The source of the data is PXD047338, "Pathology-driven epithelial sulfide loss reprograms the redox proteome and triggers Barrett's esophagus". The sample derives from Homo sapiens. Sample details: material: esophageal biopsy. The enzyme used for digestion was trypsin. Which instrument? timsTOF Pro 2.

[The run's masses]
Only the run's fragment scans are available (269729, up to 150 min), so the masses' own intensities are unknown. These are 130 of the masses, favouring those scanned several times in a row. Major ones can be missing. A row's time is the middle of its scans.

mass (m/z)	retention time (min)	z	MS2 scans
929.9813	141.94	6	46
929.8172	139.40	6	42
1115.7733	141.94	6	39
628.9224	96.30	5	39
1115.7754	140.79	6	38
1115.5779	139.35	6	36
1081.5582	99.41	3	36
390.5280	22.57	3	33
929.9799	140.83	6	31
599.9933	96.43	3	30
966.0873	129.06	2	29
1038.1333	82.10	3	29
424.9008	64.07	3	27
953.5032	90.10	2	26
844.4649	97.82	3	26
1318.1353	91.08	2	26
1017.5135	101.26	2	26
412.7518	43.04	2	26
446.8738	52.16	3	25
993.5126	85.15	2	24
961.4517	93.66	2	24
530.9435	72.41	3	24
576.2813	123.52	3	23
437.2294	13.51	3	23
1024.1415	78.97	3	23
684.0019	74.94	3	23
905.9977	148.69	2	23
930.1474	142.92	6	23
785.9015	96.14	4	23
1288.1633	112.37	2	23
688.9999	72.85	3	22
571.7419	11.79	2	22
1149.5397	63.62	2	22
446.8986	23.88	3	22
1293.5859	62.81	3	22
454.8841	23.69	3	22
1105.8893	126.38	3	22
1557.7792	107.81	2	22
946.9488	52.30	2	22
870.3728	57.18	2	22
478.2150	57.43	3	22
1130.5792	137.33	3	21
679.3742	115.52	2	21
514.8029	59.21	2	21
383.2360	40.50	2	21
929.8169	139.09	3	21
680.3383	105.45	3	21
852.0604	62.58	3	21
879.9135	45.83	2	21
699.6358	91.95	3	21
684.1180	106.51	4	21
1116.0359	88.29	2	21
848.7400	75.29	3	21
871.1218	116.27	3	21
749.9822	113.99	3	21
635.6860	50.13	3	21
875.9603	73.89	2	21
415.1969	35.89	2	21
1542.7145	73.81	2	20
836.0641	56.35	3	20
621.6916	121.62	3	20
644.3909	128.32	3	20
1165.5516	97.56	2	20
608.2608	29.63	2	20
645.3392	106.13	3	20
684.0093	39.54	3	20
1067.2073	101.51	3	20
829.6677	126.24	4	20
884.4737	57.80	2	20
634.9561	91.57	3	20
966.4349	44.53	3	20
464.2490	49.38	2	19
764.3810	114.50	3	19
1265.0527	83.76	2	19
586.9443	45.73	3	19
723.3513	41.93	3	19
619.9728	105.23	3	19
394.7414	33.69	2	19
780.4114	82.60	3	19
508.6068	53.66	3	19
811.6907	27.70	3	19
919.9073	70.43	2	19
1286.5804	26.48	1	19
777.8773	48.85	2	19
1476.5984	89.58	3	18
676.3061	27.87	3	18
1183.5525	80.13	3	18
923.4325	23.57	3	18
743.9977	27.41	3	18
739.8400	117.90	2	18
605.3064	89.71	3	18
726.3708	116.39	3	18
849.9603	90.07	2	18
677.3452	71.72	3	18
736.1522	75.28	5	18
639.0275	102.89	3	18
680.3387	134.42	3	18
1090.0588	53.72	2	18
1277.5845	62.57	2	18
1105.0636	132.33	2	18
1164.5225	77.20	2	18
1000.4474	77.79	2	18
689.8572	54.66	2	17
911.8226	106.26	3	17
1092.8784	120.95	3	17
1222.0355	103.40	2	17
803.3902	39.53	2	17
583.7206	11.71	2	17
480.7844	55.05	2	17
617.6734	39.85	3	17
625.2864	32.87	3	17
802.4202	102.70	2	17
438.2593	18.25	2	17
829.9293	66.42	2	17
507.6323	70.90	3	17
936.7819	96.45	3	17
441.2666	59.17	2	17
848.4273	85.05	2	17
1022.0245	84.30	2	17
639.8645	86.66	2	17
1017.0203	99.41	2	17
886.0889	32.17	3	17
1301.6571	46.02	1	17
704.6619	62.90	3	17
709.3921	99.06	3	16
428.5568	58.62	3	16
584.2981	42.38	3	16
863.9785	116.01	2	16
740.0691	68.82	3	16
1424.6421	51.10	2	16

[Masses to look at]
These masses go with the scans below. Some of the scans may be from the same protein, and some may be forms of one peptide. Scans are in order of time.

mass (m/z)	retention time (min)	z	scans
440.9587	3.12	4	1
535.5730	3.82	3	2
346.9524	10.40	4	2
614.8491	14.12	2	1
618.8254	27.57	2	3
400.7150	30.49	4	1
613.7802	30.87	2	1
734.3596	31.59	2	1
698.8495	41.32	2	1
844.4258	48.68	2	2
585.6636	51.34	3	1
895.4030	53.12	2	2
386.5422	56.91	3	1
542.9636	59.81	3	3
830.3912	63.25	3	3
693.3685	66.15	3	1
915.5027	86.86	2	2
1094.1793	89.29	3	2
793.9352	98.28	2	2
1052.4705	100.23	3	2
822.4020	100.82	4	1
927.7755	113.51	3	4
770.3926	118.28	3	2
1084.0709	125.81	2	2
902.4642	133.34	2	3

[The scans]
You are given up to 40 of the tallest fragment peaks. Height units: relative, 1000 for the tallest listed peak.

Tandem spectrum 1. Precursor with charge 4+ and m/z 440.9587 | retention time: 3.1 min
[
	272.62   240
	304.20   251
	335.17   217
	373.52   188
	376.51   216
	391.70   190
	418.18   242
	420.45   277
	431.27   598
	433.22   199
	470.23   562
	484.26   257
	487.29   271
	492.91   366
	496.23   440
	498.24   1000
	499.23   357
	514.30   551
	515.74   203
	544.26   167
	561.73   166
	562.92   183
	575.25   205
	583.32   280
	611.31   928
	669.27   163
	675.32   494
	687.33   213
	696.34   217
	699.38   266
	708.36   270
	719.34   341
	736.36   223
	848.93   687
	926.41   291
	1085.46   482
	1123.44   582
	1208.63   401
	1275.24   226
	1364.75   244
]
Leading candidate: RM[+15.9949]EELHNQEM[+15.9949]QKR
Confidence: 90%
Protein: Splicing factor, proline- and glutamine-rich (SFPQ, P23246)
Annotation: 431.27 y3 | 675.32 b5 | 926.41 b7 | 611.31 b5-CH4SO

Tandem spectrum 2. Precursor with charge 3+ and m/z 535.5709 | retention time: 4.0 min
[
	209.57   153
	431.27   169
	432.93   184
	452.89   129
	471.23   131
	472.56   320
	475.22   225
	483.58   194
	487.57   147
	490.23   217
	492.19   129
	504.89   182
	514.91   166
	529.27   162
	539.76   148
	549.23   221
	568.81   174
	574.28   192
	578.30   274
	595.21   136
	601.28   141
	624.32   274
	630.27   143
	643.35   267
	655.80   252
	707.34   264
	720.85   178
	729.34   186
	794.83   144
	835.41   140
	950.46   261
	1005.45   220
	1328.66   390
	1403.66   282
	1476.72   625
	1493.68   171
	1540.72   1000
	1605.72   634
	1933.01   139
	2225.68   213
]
Leading candidate: M[+15.9949]EELHNQEM[+15.9949]QKR
Confidence: 99%
Protein: Splicing factor, proline- and glutamine-rich (SFPQ, P23246)
Annotation: 431.27 y3 | 578.30 y4 | 707.34 y5 | 835.41 y6 | 475.22 y7++ | 1328.66 y10 | 729.34 y11++ | 655.80 y10-H2O++

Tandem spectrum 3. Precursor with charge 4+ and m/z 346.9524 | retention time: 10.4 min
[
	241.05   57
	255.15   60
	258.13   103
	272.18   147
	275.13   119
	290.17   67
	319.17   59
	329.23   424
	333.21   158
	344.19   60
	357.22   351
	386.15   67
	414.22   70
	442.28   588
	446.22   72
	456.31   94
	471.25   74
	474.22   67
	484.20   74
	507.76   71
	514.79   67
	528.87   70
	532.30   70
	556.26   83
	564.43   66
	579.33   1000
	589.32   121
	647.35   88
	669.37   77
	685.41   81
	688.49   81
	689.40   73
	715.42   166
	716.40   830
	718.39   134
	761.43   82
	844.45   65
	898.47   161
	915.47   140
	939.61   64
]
Leading candidate: RTVIAQHHVAPR
Confidence: 99%
Protein: F-box only protein 50 (NCCRP1, Q6ZVX7)
Annotation: 272.18 y2 | 442.28 y4 | 579.33 y5 | 290.17 y5++ | 716.40 y6 | 844.45 y7 | 514.79 y9++ | 357.22 b3 | 414.22 y7-NH3++ | 898.47 y8-NH3 | 329.23 a3 | 275.13 internal-HH | 474.22 internal-AQHH

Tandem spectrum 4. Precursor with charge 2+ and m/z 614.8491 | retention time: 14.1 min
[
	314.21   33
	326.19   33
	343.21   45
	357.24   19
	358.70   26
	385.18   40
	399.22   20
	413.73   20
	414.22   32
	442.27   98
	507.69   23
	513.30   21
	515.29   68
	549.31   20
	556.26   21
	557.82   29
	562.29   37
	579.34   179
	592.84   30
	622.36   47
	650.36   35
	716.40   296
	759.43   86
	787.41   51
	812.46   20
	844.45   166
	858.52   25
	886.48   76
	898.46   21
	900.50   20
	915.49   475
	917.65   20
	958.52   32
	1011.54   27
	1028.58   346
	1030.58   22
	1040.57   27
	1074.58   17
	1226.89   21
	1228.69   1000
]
Relative to scan 3, the neutral mass is about 156.10 Da lighter. Recurring here: that scan's y4, y5, y6 and y7.
Leading candidate: TVIAQHHVAPR
Confidence: 99%
Protein: F-box only protein 50 (NCCRP1, Q6ZVX7)
Annotation: 343.21 y3 | 442.27 y4 | 579.34 y5 | 716.40 y6 | 358.70 y6++ | 844.45 y7 | 915.49 y8 | 1028.58 y9 | 314.21 b3 | 513.30 b5 | 650.36 b6 | 787.41 b7 | 886.48 b8 | 326.19 y3-NH3 | 414.22 y7-NH3++ | 898.46 y8-NH3 | 1011.54 y9-NH3 | 622.36 a6 | 1228.69 prec

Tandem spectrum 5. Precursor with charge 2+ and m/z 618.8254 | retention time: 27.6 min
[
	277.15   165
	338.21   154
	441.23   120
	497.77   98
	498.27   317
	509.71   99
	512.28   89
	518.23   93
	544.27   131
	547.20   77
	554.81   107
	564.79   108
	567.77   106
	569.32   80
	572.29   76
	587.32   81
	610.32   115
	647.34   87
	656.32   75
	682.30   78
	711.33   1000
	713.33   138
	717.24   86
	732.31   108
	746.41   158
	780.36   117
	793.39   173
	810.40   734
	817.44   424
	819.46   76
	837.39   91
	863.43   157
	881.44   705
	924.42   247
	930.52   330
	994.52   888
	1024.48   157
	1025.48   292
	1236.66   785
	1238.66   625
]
Leading candidate: EILAVSM[+15.9949]SDKK
Confidence: 75%
Other contenders: other (prob. 25%)
Protein: Complement C3 (C3, P01024), if the peptide is right
Annotation: 711.33 y6 | 810.40 y7 | 881.44 y8 | 441.23 y8++ | 994.52 y9 | 497.77 y9++ | 647.34 y6-CH4SO | 793.39 y7-NH3 | 817.44 y8-CH4SO | 863.43 y8-H2O | 338.21 b3-H2O | 610.32 prec-NH3++ | 1236.66 prec

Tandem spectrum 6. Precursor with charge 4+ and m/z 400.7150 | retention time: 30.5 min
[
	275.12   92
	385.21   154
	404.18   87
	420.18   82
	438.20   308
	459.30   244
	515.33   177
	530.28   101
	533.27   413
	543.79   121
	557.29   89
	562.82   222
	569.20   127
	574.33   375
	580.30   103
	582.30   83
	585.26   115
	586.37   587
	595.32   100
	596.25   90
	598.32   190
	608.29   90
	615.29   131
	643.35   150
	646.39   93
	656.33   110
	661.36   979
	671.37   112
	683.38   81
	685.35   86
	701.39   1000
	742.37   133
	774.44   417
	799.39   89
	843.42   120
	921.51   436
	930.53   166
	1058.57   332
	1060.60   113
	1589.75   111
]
Leading candidate: AAVYHHFISDGVRK
Confidence: 99%
Protein: Complement C3 (C3, P01024)
Annotation: 459.30 y4 | 574.33 y5 | 661.36 y6 | 774.44 y7 | 921.51 y8 | 1058.57 y9 | 598.32 y10++ | 643.35 y6-H2O

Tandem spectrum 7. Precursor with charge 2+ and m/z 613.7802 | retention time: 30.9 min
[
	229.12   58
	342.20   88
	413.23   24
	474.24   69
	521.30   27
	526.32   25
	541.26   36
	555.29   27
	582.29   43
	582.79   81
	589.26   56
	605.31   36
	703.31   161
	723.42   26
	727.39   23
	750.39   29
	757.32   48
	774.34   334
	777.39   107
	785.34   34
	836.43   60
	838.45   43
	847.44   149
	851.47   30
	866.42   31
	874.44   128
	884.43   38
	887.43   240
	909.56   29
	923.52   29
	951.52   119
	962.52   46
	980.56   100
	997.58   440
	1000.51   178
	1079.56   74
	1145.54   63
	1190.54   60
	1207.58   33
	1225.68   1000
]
Leading candidate: NNNSNQNFFK
Confidence: 60%
Other contenders: other (prob. 40%)
Protein: General vesicular transport factor p115 (USO1, O60763), if the peptide is right
Annotation: 555.29 y4 | 884.43 y7 | 866.42 y7-H2O

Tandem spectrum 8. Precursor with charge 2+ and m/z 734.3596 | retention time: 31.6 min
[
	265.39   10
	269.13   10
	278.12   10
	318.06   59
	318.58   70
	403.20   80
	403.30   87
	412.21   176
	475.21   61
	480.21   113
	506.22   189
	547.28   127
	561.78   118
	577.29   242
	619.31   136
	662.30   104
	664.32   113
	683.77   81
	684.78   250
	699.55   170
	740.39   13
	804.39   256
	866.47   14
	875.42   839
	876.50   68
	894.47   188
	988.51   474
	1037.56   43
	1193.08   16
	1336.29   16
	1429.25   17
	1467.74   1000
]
Leading candidate: ASSAYLAAAEDKDR
Confidence: 90%
Protein: TBC1 domain family member 2A (TBC1D2, Q9BYX2)
Annotation: 662.30 y5 | 804.39 y7 | 875.42 y8 | 988.51 y9 | 480.21 b5 | 664.32 b7

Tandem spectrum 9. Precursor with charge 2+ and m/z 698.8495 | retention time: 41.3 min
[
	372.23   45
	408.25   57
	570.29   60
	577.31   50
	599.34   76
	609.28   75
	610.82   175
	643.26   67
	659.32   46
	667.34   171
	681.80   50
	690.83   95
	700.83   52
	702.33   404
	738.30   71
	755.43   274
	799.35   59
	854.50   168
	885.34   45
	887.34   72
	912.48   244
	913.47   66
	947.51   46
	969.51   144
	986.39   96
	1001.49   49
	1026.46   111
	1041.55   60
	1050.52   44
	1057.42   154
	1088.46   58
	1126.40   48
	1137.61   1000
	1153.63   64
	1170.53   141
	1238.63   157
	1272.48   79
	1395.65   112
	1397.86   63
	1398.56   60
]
Leading candidate: ASTPAGPIPEAETR
Confidence: 90%
Protein: Mucin-20 (MUC20, Q8N307)
Annotation: 702.33 y6 | 912.48 y8 | 969.51 y9 | 1137.61 y11 | 1238.63 y12 | 610.82 y12-H2O++
Likely interfering peptide: LLLATM[+15.9949]ESM[+15.9949]NGGK [z=2] - 738.30 y7 | 885.34 y8 | 986.39 y9 | 1057.42 y10

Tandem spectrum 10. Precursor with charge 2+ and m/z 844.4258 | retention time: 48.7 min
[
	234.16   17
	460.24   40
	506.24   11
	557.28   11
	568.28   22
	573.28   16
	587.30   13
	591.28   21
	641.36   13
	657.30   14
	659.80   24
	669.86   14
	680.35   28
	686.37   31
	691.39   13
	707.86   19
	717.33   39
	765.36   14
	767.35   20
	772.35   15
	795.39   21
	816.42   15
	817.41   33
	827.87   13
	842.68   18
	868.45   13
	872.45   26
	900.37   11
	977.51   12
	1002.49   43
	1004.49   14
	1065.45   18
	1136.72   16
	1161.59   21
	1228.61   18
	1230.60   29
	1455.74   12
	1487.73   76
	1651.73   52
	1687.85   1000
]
Leading candidate: VTEKDIWVQEPESK
Confidence: 99%
Protein: Amine oxidase [flavin-containing] A (MAOA, P21397)
Annotation: 460.24 y4 | 717.33 y6 | 816.42 y7 | 1002.49 y8 | 1230.60 y10 | 1487.73 y12 | 573.28 b5 | 686.37 b6 | 872.45 b7 | 1228.61 b10 | 1687.85 prec

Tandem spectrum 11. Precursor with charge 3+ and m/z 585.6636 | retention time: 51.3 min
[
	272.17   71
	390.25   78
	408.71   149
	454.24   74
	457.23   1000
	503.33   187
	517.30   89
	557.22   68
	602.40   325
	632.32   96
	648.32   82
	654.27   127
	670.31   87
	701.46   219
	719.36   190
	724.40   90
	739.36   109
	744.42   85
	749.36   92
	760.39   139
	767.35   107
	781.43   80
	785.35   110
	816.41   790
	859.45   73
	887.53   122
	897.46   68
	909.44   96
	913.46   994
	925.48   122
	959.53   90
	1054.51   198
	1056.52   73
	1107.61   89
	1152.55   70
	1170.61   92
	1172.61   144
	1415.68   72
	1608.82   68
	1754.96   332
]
Leading candidate: RIPIEDGSGEVVLSRK
Confidence: 99%
Protein: Complement C3 (C3, P01024)
Annotation: 390.25 y3 | 503.33 y4 | 602.40 y5 | 701.46 y6 | 887.53 y8 | 724.40 b6 | 781.43 b7 | 925.48 b9 | 1054.51 b10 | 454.24 b9-H2O++

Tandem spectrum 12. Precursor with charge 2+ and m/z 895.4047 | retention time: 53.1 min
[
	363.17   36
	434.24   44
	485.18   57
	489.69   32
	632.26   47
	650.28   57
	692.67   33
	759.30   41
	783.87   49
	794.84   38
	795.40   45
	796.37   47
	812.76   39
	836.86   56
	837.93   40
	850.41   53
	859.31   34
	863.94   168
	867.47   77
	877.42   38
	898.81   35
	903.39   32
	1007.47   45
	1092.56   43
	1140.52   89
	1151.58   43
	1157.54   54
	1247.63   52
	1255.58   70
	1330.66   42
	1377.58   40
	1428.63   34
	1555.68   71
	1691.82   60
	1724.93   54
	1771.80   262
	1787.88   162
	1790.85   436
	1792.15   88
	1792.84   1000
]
Leading candidate: AYQATDPSSVVSVGGGS[+79.9663]K
Confidence: 60%
Other contenders: AYQATDPSSVVS[+79.9663]VGGGSK (prob. 5%); other (prob. 35%)
The site of the modification is ambiguous.
Protein: Isoform 2 of V-set and immunoglobulin domain-containing protein 10-like (VSIG10L, Q86VR7-2), if the peptide is right
Annotation for the first candidate: 485.18 y5 | 1140.52 y12 | 1255.58 y13 | 1555.68 y16 | 363.17 b3 | 650.28 b6 | 632.26 b6-H2O | 903.39 b9-H2O

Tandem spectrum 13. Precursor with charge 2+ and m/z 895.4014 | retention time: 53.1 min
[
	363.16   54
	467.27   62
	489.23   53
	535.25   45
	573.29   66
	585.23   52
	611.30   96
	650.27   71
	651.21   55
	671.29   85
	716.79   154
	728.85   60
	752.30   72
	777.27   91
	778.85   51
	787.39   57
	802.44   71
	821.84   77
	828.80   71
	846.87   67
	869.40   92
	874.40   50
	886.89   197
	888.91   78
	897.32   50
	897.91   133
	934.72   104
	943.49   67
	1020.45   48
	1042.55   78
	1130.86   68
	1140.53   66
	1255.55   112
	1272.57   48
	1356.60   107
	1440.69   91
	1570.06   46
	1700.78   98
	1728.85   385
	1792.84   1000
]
Leading candidate: AYQATDPSSVVS[+79.9663]VGGGSK
Confidence: 60%
Other contenders: AYQATDPSSVVSVGGGS[+79.9663]K (prob. 25%); other (prob. 15%)
The site of the modification is ambiguous.
Protein: Isoform 2 of V-set and immunoglobulin domain-containing protein 10-like (VSIG10L, Q86VR7-2)
Annotation for the first candidate: 671.29 y7 | 869.40 y9 | 1140.53 y12 | 1255.55 y13 | 1356.60 y14 | 363.16 b3 | 535.25 b5 | 650.27 b6 | 1020.45 b10 | 573.29 y7-H3PO4 | 1042.55 y12-H3PO4 | 1700.78 y17-H2O | 886.89 prec-NH3++

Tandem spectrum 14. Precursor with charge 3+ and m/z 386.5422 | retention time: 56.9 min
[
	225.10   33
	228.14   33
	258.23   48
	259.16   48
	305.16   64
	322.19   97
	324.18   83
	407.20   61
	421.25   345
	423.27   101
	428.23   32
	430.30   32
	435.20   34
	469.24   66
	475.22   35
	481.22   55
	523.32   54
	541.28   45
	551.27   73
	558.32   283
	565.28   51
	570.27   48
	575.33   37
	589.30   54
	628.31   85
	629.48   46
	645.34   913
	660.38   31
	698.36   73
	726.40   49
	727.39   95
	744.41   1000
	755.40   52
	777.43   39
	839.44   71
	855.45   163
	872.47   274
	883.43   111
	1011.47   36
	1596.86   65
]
Leading candidate: WVQVSHVFR
Confidence: 99%
Protein: F-box only protein 50 (NCCRP1, Q6ZVX7)
Annotation: 322.19 y2 | 421.25 y3 | 558.32 y4 | 645.34 y5 | 744.41 y6 | 872.47 y7 | 305.16 y2-NH3 | 628.31 y5-NH3 | 726.40 y6-H2O | 727.39 y6-NH3 | 855.45 y7-NH3

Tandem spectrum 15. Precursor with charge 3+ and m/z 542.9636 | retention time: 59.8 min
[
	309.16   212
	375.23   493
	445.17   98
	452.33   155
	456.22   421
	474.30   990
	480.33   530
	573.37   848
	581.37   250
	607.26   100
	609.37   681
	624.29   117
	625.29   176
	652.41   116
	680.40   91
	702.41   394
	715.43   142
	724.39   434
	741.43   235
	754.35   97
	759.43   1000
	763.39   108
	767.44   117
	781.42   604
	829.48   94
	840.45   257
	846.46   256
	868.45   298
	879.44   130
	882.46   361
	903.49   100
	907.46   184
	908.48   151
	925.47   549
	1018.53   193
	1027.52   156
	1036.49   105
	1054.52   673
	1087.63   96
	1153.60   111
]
Relative to scan 11, the neutral mass is about 128.10 Da lighter. The peaks in common include that scan's b6, b7, b9 and b10. Shifted by that mass: scan 11's y4 to 375.23 (y3 here), y5 to 474.30 (y4 here), y6 to 573.37 (y5 here), y8 to 759.43 (y7 here).
Leading candidate: RIPIEDGSGEVVLSR
Confidence: 99%
Protein: Complement C3 (C3, P01024)
Annotation: 375.23 y3 | 474.30 y4 | 573.37 y5 | 702.41 y6 | 759.43 y7 | 846.46 y8 | 903.49 y9 | 1018.53 y10 | 480.33 b4 | 609.37 b5 | 724.39 b6 | 781.42 b7 | 868.45 b8 | 925.47 b9 | 1054.52 b10 | 741.43 y7-H2O | 907.46 b9-H2O | 1036.49 b10-H2O | 581.37 a5 | 840.45 a8

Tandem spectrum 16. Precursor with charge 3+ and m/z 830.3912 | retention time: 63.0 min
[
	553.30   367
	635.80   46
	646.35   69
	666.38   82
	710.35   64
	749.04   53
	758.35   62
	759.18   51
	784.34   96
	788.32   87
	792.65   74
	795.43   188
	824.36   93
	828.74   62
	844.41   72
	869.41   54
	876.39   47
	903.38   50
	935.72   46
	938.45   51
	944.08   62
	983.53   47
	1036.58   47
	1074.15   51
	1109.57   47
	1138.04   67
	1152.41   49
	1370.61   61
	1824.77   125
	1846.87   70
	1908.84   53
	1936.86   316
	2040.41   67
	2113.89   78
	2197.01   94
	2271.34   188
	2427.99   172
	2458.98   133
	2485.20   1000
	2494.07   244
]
Leading candidate: EGHALGGGM[+15.9949]EADGPASLQELPPSPR
Confidence: 60%
Other contenders: other (prob. 40%)
Protein: F-box only protein 50 (NCCRP1, Q6ZVX7), if the peptide is right
Annotation: 553.30 y5 | 666.38 y6 | 795.43 y7 | 1036.58 y9 | 646.35 y12++ | 1936.86 b20 | 903.38 b19-H2O++

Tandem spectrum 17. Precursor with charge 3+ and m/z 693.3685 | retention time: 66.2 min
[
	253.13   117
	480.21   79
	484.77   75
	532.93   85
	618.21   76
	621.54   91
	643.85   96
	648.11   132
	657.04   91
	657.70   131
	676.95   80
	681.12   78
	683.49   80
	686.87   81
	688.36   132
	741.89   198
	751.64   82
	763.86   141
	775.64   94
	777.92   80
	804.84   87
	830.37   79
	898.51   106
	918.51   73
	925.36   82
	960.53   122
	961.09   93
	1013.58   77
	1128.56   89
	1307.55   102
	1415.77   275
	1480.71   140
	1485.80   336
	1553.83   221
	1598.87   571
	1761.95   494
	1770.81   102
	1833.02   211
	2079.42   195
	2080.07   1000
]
Against scan 8, the neutral mass is about 610.38 Da heavier. The peaks in common include scan 8's b5. Moved by the same mass: scan 8's y8 to 1485.80 (y13 here), y9 to 1598.87 (y14 here).
Leading candidate: ASSAYLAAAEDKDRLELVR
Confidence: 90%
Protein: TBC1 domain family member 2A (TBC1D2, Q9BYX2)
Annotation: 1485.80 y13 | 1598.87 y14 | 1761.95 y15 | 1833.02 y16 | 960.53 y17++ | 480.21 b5

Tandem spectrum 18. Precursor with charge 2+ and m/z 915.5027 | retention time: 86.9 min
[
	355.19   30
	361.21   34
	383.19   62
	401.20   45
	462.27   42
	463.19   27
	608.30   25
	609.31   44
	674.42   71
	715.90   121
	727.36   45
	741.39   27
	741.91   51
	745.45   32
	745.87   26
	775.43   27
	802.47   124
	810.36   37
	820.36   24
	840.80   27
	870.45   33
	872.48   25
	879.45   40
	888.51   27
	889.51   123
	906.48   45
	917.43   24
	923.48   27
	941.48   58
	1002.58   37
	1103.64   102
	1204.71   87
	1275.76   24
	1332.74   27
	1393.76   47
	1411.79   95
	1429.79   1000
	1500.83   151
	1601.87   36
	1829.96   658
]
Leading candidate: EVTAPGATTLSGALVTVSR
Confidence: 99%
Protein: Mucin-20 (MUC20, Q8N307)
Annotation: 361.21 y3 | 462.27 y4 | 674.42 y6 | 745.45 y7 | 802.47 y8 | 889.51 y9 | 1002.58 y10 | 1103.64 y11 | 1332.74 y14 | 1429.79 y15 | 1500.83 y16 | 1601.87 y17 | 401.20 b4 | 727.36 b8 | 941.48 b10 | 872.48 y9-NH3 | 1411.79 y15-H2O | 741.91 y16-H2O++ | 383.19 b4-H2O | 608.30 b7-H2O | 923.48 b10-H2O | 906.48 prec-H2O++

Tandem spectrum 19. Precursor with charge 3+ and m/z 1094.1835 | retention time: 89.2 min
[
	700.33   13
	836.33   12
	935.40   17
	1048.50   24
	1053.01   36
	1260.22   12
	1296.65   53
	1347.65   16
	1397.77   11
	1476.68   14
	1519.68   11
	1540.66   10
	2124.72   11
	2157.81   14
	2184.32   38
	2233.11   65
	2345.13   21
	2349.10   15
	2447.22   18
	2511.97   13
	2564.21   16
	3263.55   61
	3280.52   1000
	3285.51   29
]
Leading candidate: no peptide assigned

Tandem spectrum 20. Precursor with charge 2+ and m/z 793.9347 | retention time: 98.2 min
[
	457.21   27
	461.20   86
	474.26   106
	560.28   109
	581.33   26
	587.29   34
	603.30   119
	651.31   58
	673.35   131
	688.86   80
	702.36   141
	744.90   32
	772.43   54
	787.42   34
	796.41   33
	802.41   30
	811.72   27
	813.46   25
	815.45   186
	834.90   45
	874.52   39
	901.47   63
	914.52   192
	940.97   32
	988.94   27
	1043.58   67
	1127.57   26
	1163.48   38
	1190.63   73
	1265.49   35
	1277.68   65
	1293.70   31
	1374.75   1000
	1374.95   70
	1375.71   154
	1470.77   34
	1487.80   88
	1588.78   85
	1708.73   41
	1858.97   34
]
Leading candidate: VLPSFEVIVEPTEK
Confidence: 99%
Protein: Complement C3 (C3, P01024)
Annotation: 474.26 y4 | 603.30 y5 | 702.36 y6 | 815.45 y7 | 914.52 y8 | 1190.63 y10 | 1277.68 y11 | 1487.80 y13 | 673.35 b6 | 772.43 b7 | 1470.77 y13-NH3 | 1293.70 b12-H2O | 461.20 internal-PSFE | 560.28 internal-PSFEV

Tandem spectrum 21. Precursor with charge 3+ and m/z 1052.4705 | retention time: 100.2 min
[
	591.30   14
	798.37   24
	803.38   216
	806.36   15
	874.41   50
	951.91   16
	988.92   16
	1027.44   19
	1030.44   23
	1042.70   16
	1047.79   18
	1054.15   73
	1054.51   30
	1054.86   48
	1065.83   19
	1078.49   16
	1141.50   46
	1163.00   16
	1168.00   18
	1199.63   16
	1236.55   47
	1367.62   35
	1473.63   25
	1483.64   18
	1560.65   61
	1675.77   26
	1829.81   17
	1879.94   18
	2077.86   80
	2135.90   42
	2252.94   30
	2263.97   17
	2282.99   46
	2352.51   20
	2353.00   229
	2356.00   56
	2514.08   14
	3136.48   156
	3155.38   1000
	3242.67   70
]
Leading candidate: YRGDQDATM[+15.9949]SILDISMM[+31.9898]TGFAPDTDDLK
Confidence: 25%
Other contenders: YRGDQDATM[+15.9949]SILDISM[+31.9898]MTGFAPDTDDLK (prob. 15%); other (prob. 60%)
The site of the modification is ambiguous.
Protein: Complement C3 (C3, P01024), if the peptide is right
Annotation for the first candidate: 591.30 y5 | 803.38 y7 | 874.41 y8 | 1078.49 y10 | 1473.63 y13 | 1560.65 y14 | 1367.62 b12 | 798.37 b14++ | 988.92 b17++ | 2077.86 b18 | 1141.50 b20++ | 2353.00 b21 | 1236.55 b11-H2O | 1030.44 b18-H2O++ | 2263.97 b20-H2O | 1168.00 b21-H2O++ | 3155.38 prec

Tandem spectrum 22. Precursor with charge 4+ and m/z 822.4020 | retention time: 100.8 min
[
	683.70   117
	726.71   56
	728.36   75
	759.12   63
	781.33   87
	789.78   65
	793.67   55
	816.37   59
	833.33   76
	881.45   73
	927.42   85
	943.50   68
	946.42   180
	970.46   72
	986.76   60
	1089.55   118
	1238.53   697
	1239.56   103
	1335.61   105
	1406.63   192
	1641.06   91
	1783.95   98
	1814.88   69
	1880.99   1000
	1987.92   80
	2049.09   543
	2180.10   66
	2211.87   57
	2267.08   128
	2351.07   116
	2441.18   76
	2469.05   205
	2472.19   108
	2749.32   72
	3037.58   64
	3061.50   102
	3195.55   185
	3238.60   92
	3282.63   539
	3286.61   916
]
Leading candidate: none found

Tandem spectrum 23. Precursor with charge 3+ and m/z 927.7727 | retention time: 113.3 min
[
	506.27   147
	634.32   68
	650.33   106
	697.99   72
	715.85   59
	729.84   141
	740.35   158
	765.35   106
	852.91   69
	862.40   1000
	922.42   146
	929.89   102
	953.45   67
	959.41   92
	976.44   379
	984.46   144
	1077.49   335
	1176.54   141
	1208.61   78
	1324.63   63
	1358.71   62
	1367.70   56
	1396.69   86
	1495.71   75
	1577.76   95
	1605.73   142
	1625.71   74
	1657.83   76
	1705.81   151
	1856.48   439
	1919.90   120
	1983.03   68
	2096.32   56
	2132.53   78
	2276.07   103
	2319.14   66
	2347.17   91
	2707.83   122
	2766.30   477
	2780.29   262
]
Leading candidate: YFKPGM[+15.9949]PFDLM[+15.9949]VFVTNPDGSPAYR
Confidence: 90%
Protein: Complement C3 (C3, P01024)
Annotation: 506.27 y4 | 765.35 y7 | 862.40 y8 | 976.44 y9 | 1077.49 y10 | 984.46 b8 | 729.84 b12++ | 1605.73 b13 | 852.91 b14++ | 1919.90 b16

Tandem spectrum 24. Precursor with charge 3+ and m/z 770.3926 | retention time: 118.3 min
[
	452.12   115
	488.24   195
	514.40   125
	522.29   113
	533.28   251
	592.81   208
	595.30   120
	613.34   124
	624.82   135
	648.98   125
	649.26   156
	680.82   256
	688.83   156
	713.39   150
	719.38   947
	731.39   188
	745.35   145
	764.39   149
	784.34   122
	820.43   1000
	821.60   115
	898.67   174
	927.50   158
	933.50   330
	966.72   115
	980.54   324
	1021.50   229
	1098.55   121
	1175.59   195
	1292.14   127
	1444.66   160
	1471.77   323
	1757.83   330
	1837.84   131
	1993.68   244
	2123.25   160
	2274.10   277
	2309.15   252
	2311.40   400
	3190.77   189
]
Leading candidate: QKEVQM[+15.9949]NFLNQLTSVFNPR
Confidence: 90%
Protein: E3 ubiquitin-protein ligase UBR4 (UBR4, Q5T4S7)
Annotation: 533.28 y4 | 719.38 y6 | 820.43 y7 | 933.50 y8 | 1175.59 y10 | 613.34 b5 | 624.82 b10++ | 688.83 b11++ | 522.29 y9-H2O++ | 764.39 prec-H2O+++ | 2309.15 prec

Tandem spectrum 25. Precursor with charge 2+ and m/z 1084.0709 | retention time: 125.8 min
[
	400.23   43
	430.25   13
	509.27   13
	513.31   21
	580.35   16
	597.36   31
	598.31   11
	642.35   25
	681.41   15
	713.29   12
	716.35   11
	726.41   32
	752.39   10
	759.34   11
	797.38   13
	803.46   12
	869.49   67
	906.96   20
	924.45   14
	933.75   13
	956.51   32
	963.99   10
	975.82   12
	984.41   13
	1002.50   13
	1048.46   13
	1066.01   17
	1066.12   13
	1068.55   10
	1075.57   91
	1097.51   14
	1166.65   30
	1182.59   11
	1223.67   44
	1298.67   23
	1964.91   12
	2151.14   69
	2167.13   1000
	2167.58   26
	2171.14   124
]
Leading candidate: QLLLEEW[+31.9898]GPLSGGLELPQR
Confidence: 90%
Protein: F-box only protein 50 (NCCRP1, Q6ZVX7)
Annotation: 400.23 y3 | 513.31 y4 | 642.35 y5 | 869.49 y8 | 956.51 y9 | 1166.65 y11 | 1223.67 y12 | 906.96 y16++ | 597.36 b5 | 726.41 b6 | 1298.67 b11 | 1075.57 prec-NH3++ | 2167.13 prec

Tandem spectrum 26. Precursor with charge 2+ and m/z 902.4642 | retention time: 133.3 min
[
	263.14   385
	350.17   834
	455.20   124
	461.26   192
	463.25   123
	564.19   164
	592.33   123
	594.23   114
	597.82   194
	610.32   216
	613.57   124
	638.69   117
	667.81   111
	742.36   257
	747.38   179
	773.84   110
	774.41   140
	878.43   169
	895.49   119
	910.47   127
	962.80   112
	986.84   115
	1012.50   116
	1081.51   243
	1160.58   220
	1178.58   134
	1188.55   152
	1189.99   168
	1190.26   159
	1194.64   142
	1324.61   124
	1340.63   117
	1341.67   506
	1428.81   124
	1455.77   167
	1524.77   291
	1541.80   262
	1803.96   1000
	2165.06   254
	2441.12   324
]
Leading candidate: SVYLM[+15.9949]KDKEVFDVSK
Confidence: 60%
Other contenders: other (prob. 40%)
Protein: Probable ATP-dependent RNA helicase DDX10 (DDX10, Q13206), if the peptide is right
Annotation: 1194.64 y10 | 597.82 y10++ | 1341.67 y11 | 350.17 b3 | 463.25 b4

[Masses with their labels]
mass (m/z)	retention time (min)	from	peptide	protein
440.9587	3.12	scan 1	RM[+15.9949]EELHNQEM[+15.9949]QKR	SFPQ
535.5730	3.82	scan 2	M[+15.9949]EELHNQEM[+15.9949]QKR	SFPQ
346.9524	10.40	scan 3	RTVIAQHHVAPR	NCCRP1
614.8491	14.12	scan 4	TVIAQHHVAPR	NCCRP1
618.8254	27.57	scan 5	EILAVSM[+15.9949]SDKK (uncertain)	C3, if the peptide is right
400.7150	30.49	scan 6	AAVYHHFISDGVRK	C3
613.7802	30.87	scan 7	NNNSNQNFFK (uncertain)	USO1, if the peptide is right
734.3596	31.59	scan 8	ASSAYLAAAEDKDR	TBC1D2
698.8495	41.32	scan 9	ASTPAGPIPEAETR	MUC20
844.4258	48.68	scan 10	VTEKDIWVQEPESK	MAOA
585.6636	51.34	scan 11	RIPIEDGSGEVVLSRK	C3
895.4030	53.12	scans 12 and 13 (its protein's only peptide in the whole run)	AYQATDPSSVVS[+79.9663]VGGGSK (site uncertain)	VSIG10L (rests on one peptide)
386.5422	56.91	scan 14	WVQVSHVFR	NCCRP1
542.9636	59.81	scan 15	RIPIEDGSGEVVLSR	C3
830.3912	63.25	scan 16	EGHALGGGM[+15.9949]EADGPASLQELPPSPR (uncertain)	NCCRP1, if the peptide is right
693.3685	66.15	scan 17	ASSAYLAAAEDKDRLELVR	TBC1D2
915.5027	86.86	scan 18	EVTAPGATTLSGALVTVSR	MUC20
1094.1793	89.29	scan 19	unlabelled	-
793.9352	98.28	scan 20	VLPSFEVIVEPTEK	C3
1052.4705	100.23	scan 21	YRGDQDATM[+15.9949]SILDISMM[+31.9898]TGFAPDTDDLK (only a guess)	C3, if the peptide is right
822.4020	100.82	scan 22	unlabelled	-
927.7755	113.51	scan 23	YFKPGM[+15.9949]PFDLM[+15.9949]VFVTNPDGSPAYR	C3
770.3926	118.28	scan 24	QKEVQM[+15.9949]NFLNQLTSVFNPR	UBR4
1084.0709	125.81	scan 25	QLLLEEW[+31.9898]GPLSGGLELPQR	NCCRP1
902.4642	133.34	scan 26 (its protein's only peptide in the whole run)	SVYLM[+15.9949]KDKEVFDVSK (uncertain)	DDX10, if the peptide is right (rests on one peptide)

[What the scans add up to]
- Scans 1 and 2: 2 peptides of Splicing factor, proline- and glutamine-rich (SFPQ, P23246). These scans cover residues 548-560 of its 707 residues.
- Scans 3, 4, 14 and 25: 4 peptides of F-box only protein 50 (NCCRP1, Q6ZVX7). These scans cover residues 71-89, 206-217 and 227-235 of its 275 residues. Scan 16 may belong here too.
- Scans 6, 11, 15, 20 and 23: 5 peptides of Complement C3 (C3, P01024). These scans cover residues 228-241, 290-305, 363-386 and 914-927 of its 1663 residues. Scans 5 and 21 may belong here too.
- Scans 8 and 17: 2 peptides of TBC1 domain family member 2A (TBC1D2, Q9BYX2). These scans cover residues 345-363 of its 928 residues.
- Scans 9 and 18: 2 peptides of Mucin-20 (MUC20, Q8N307). These scans cover residues 68-81 and 509-527 of its 709 residues.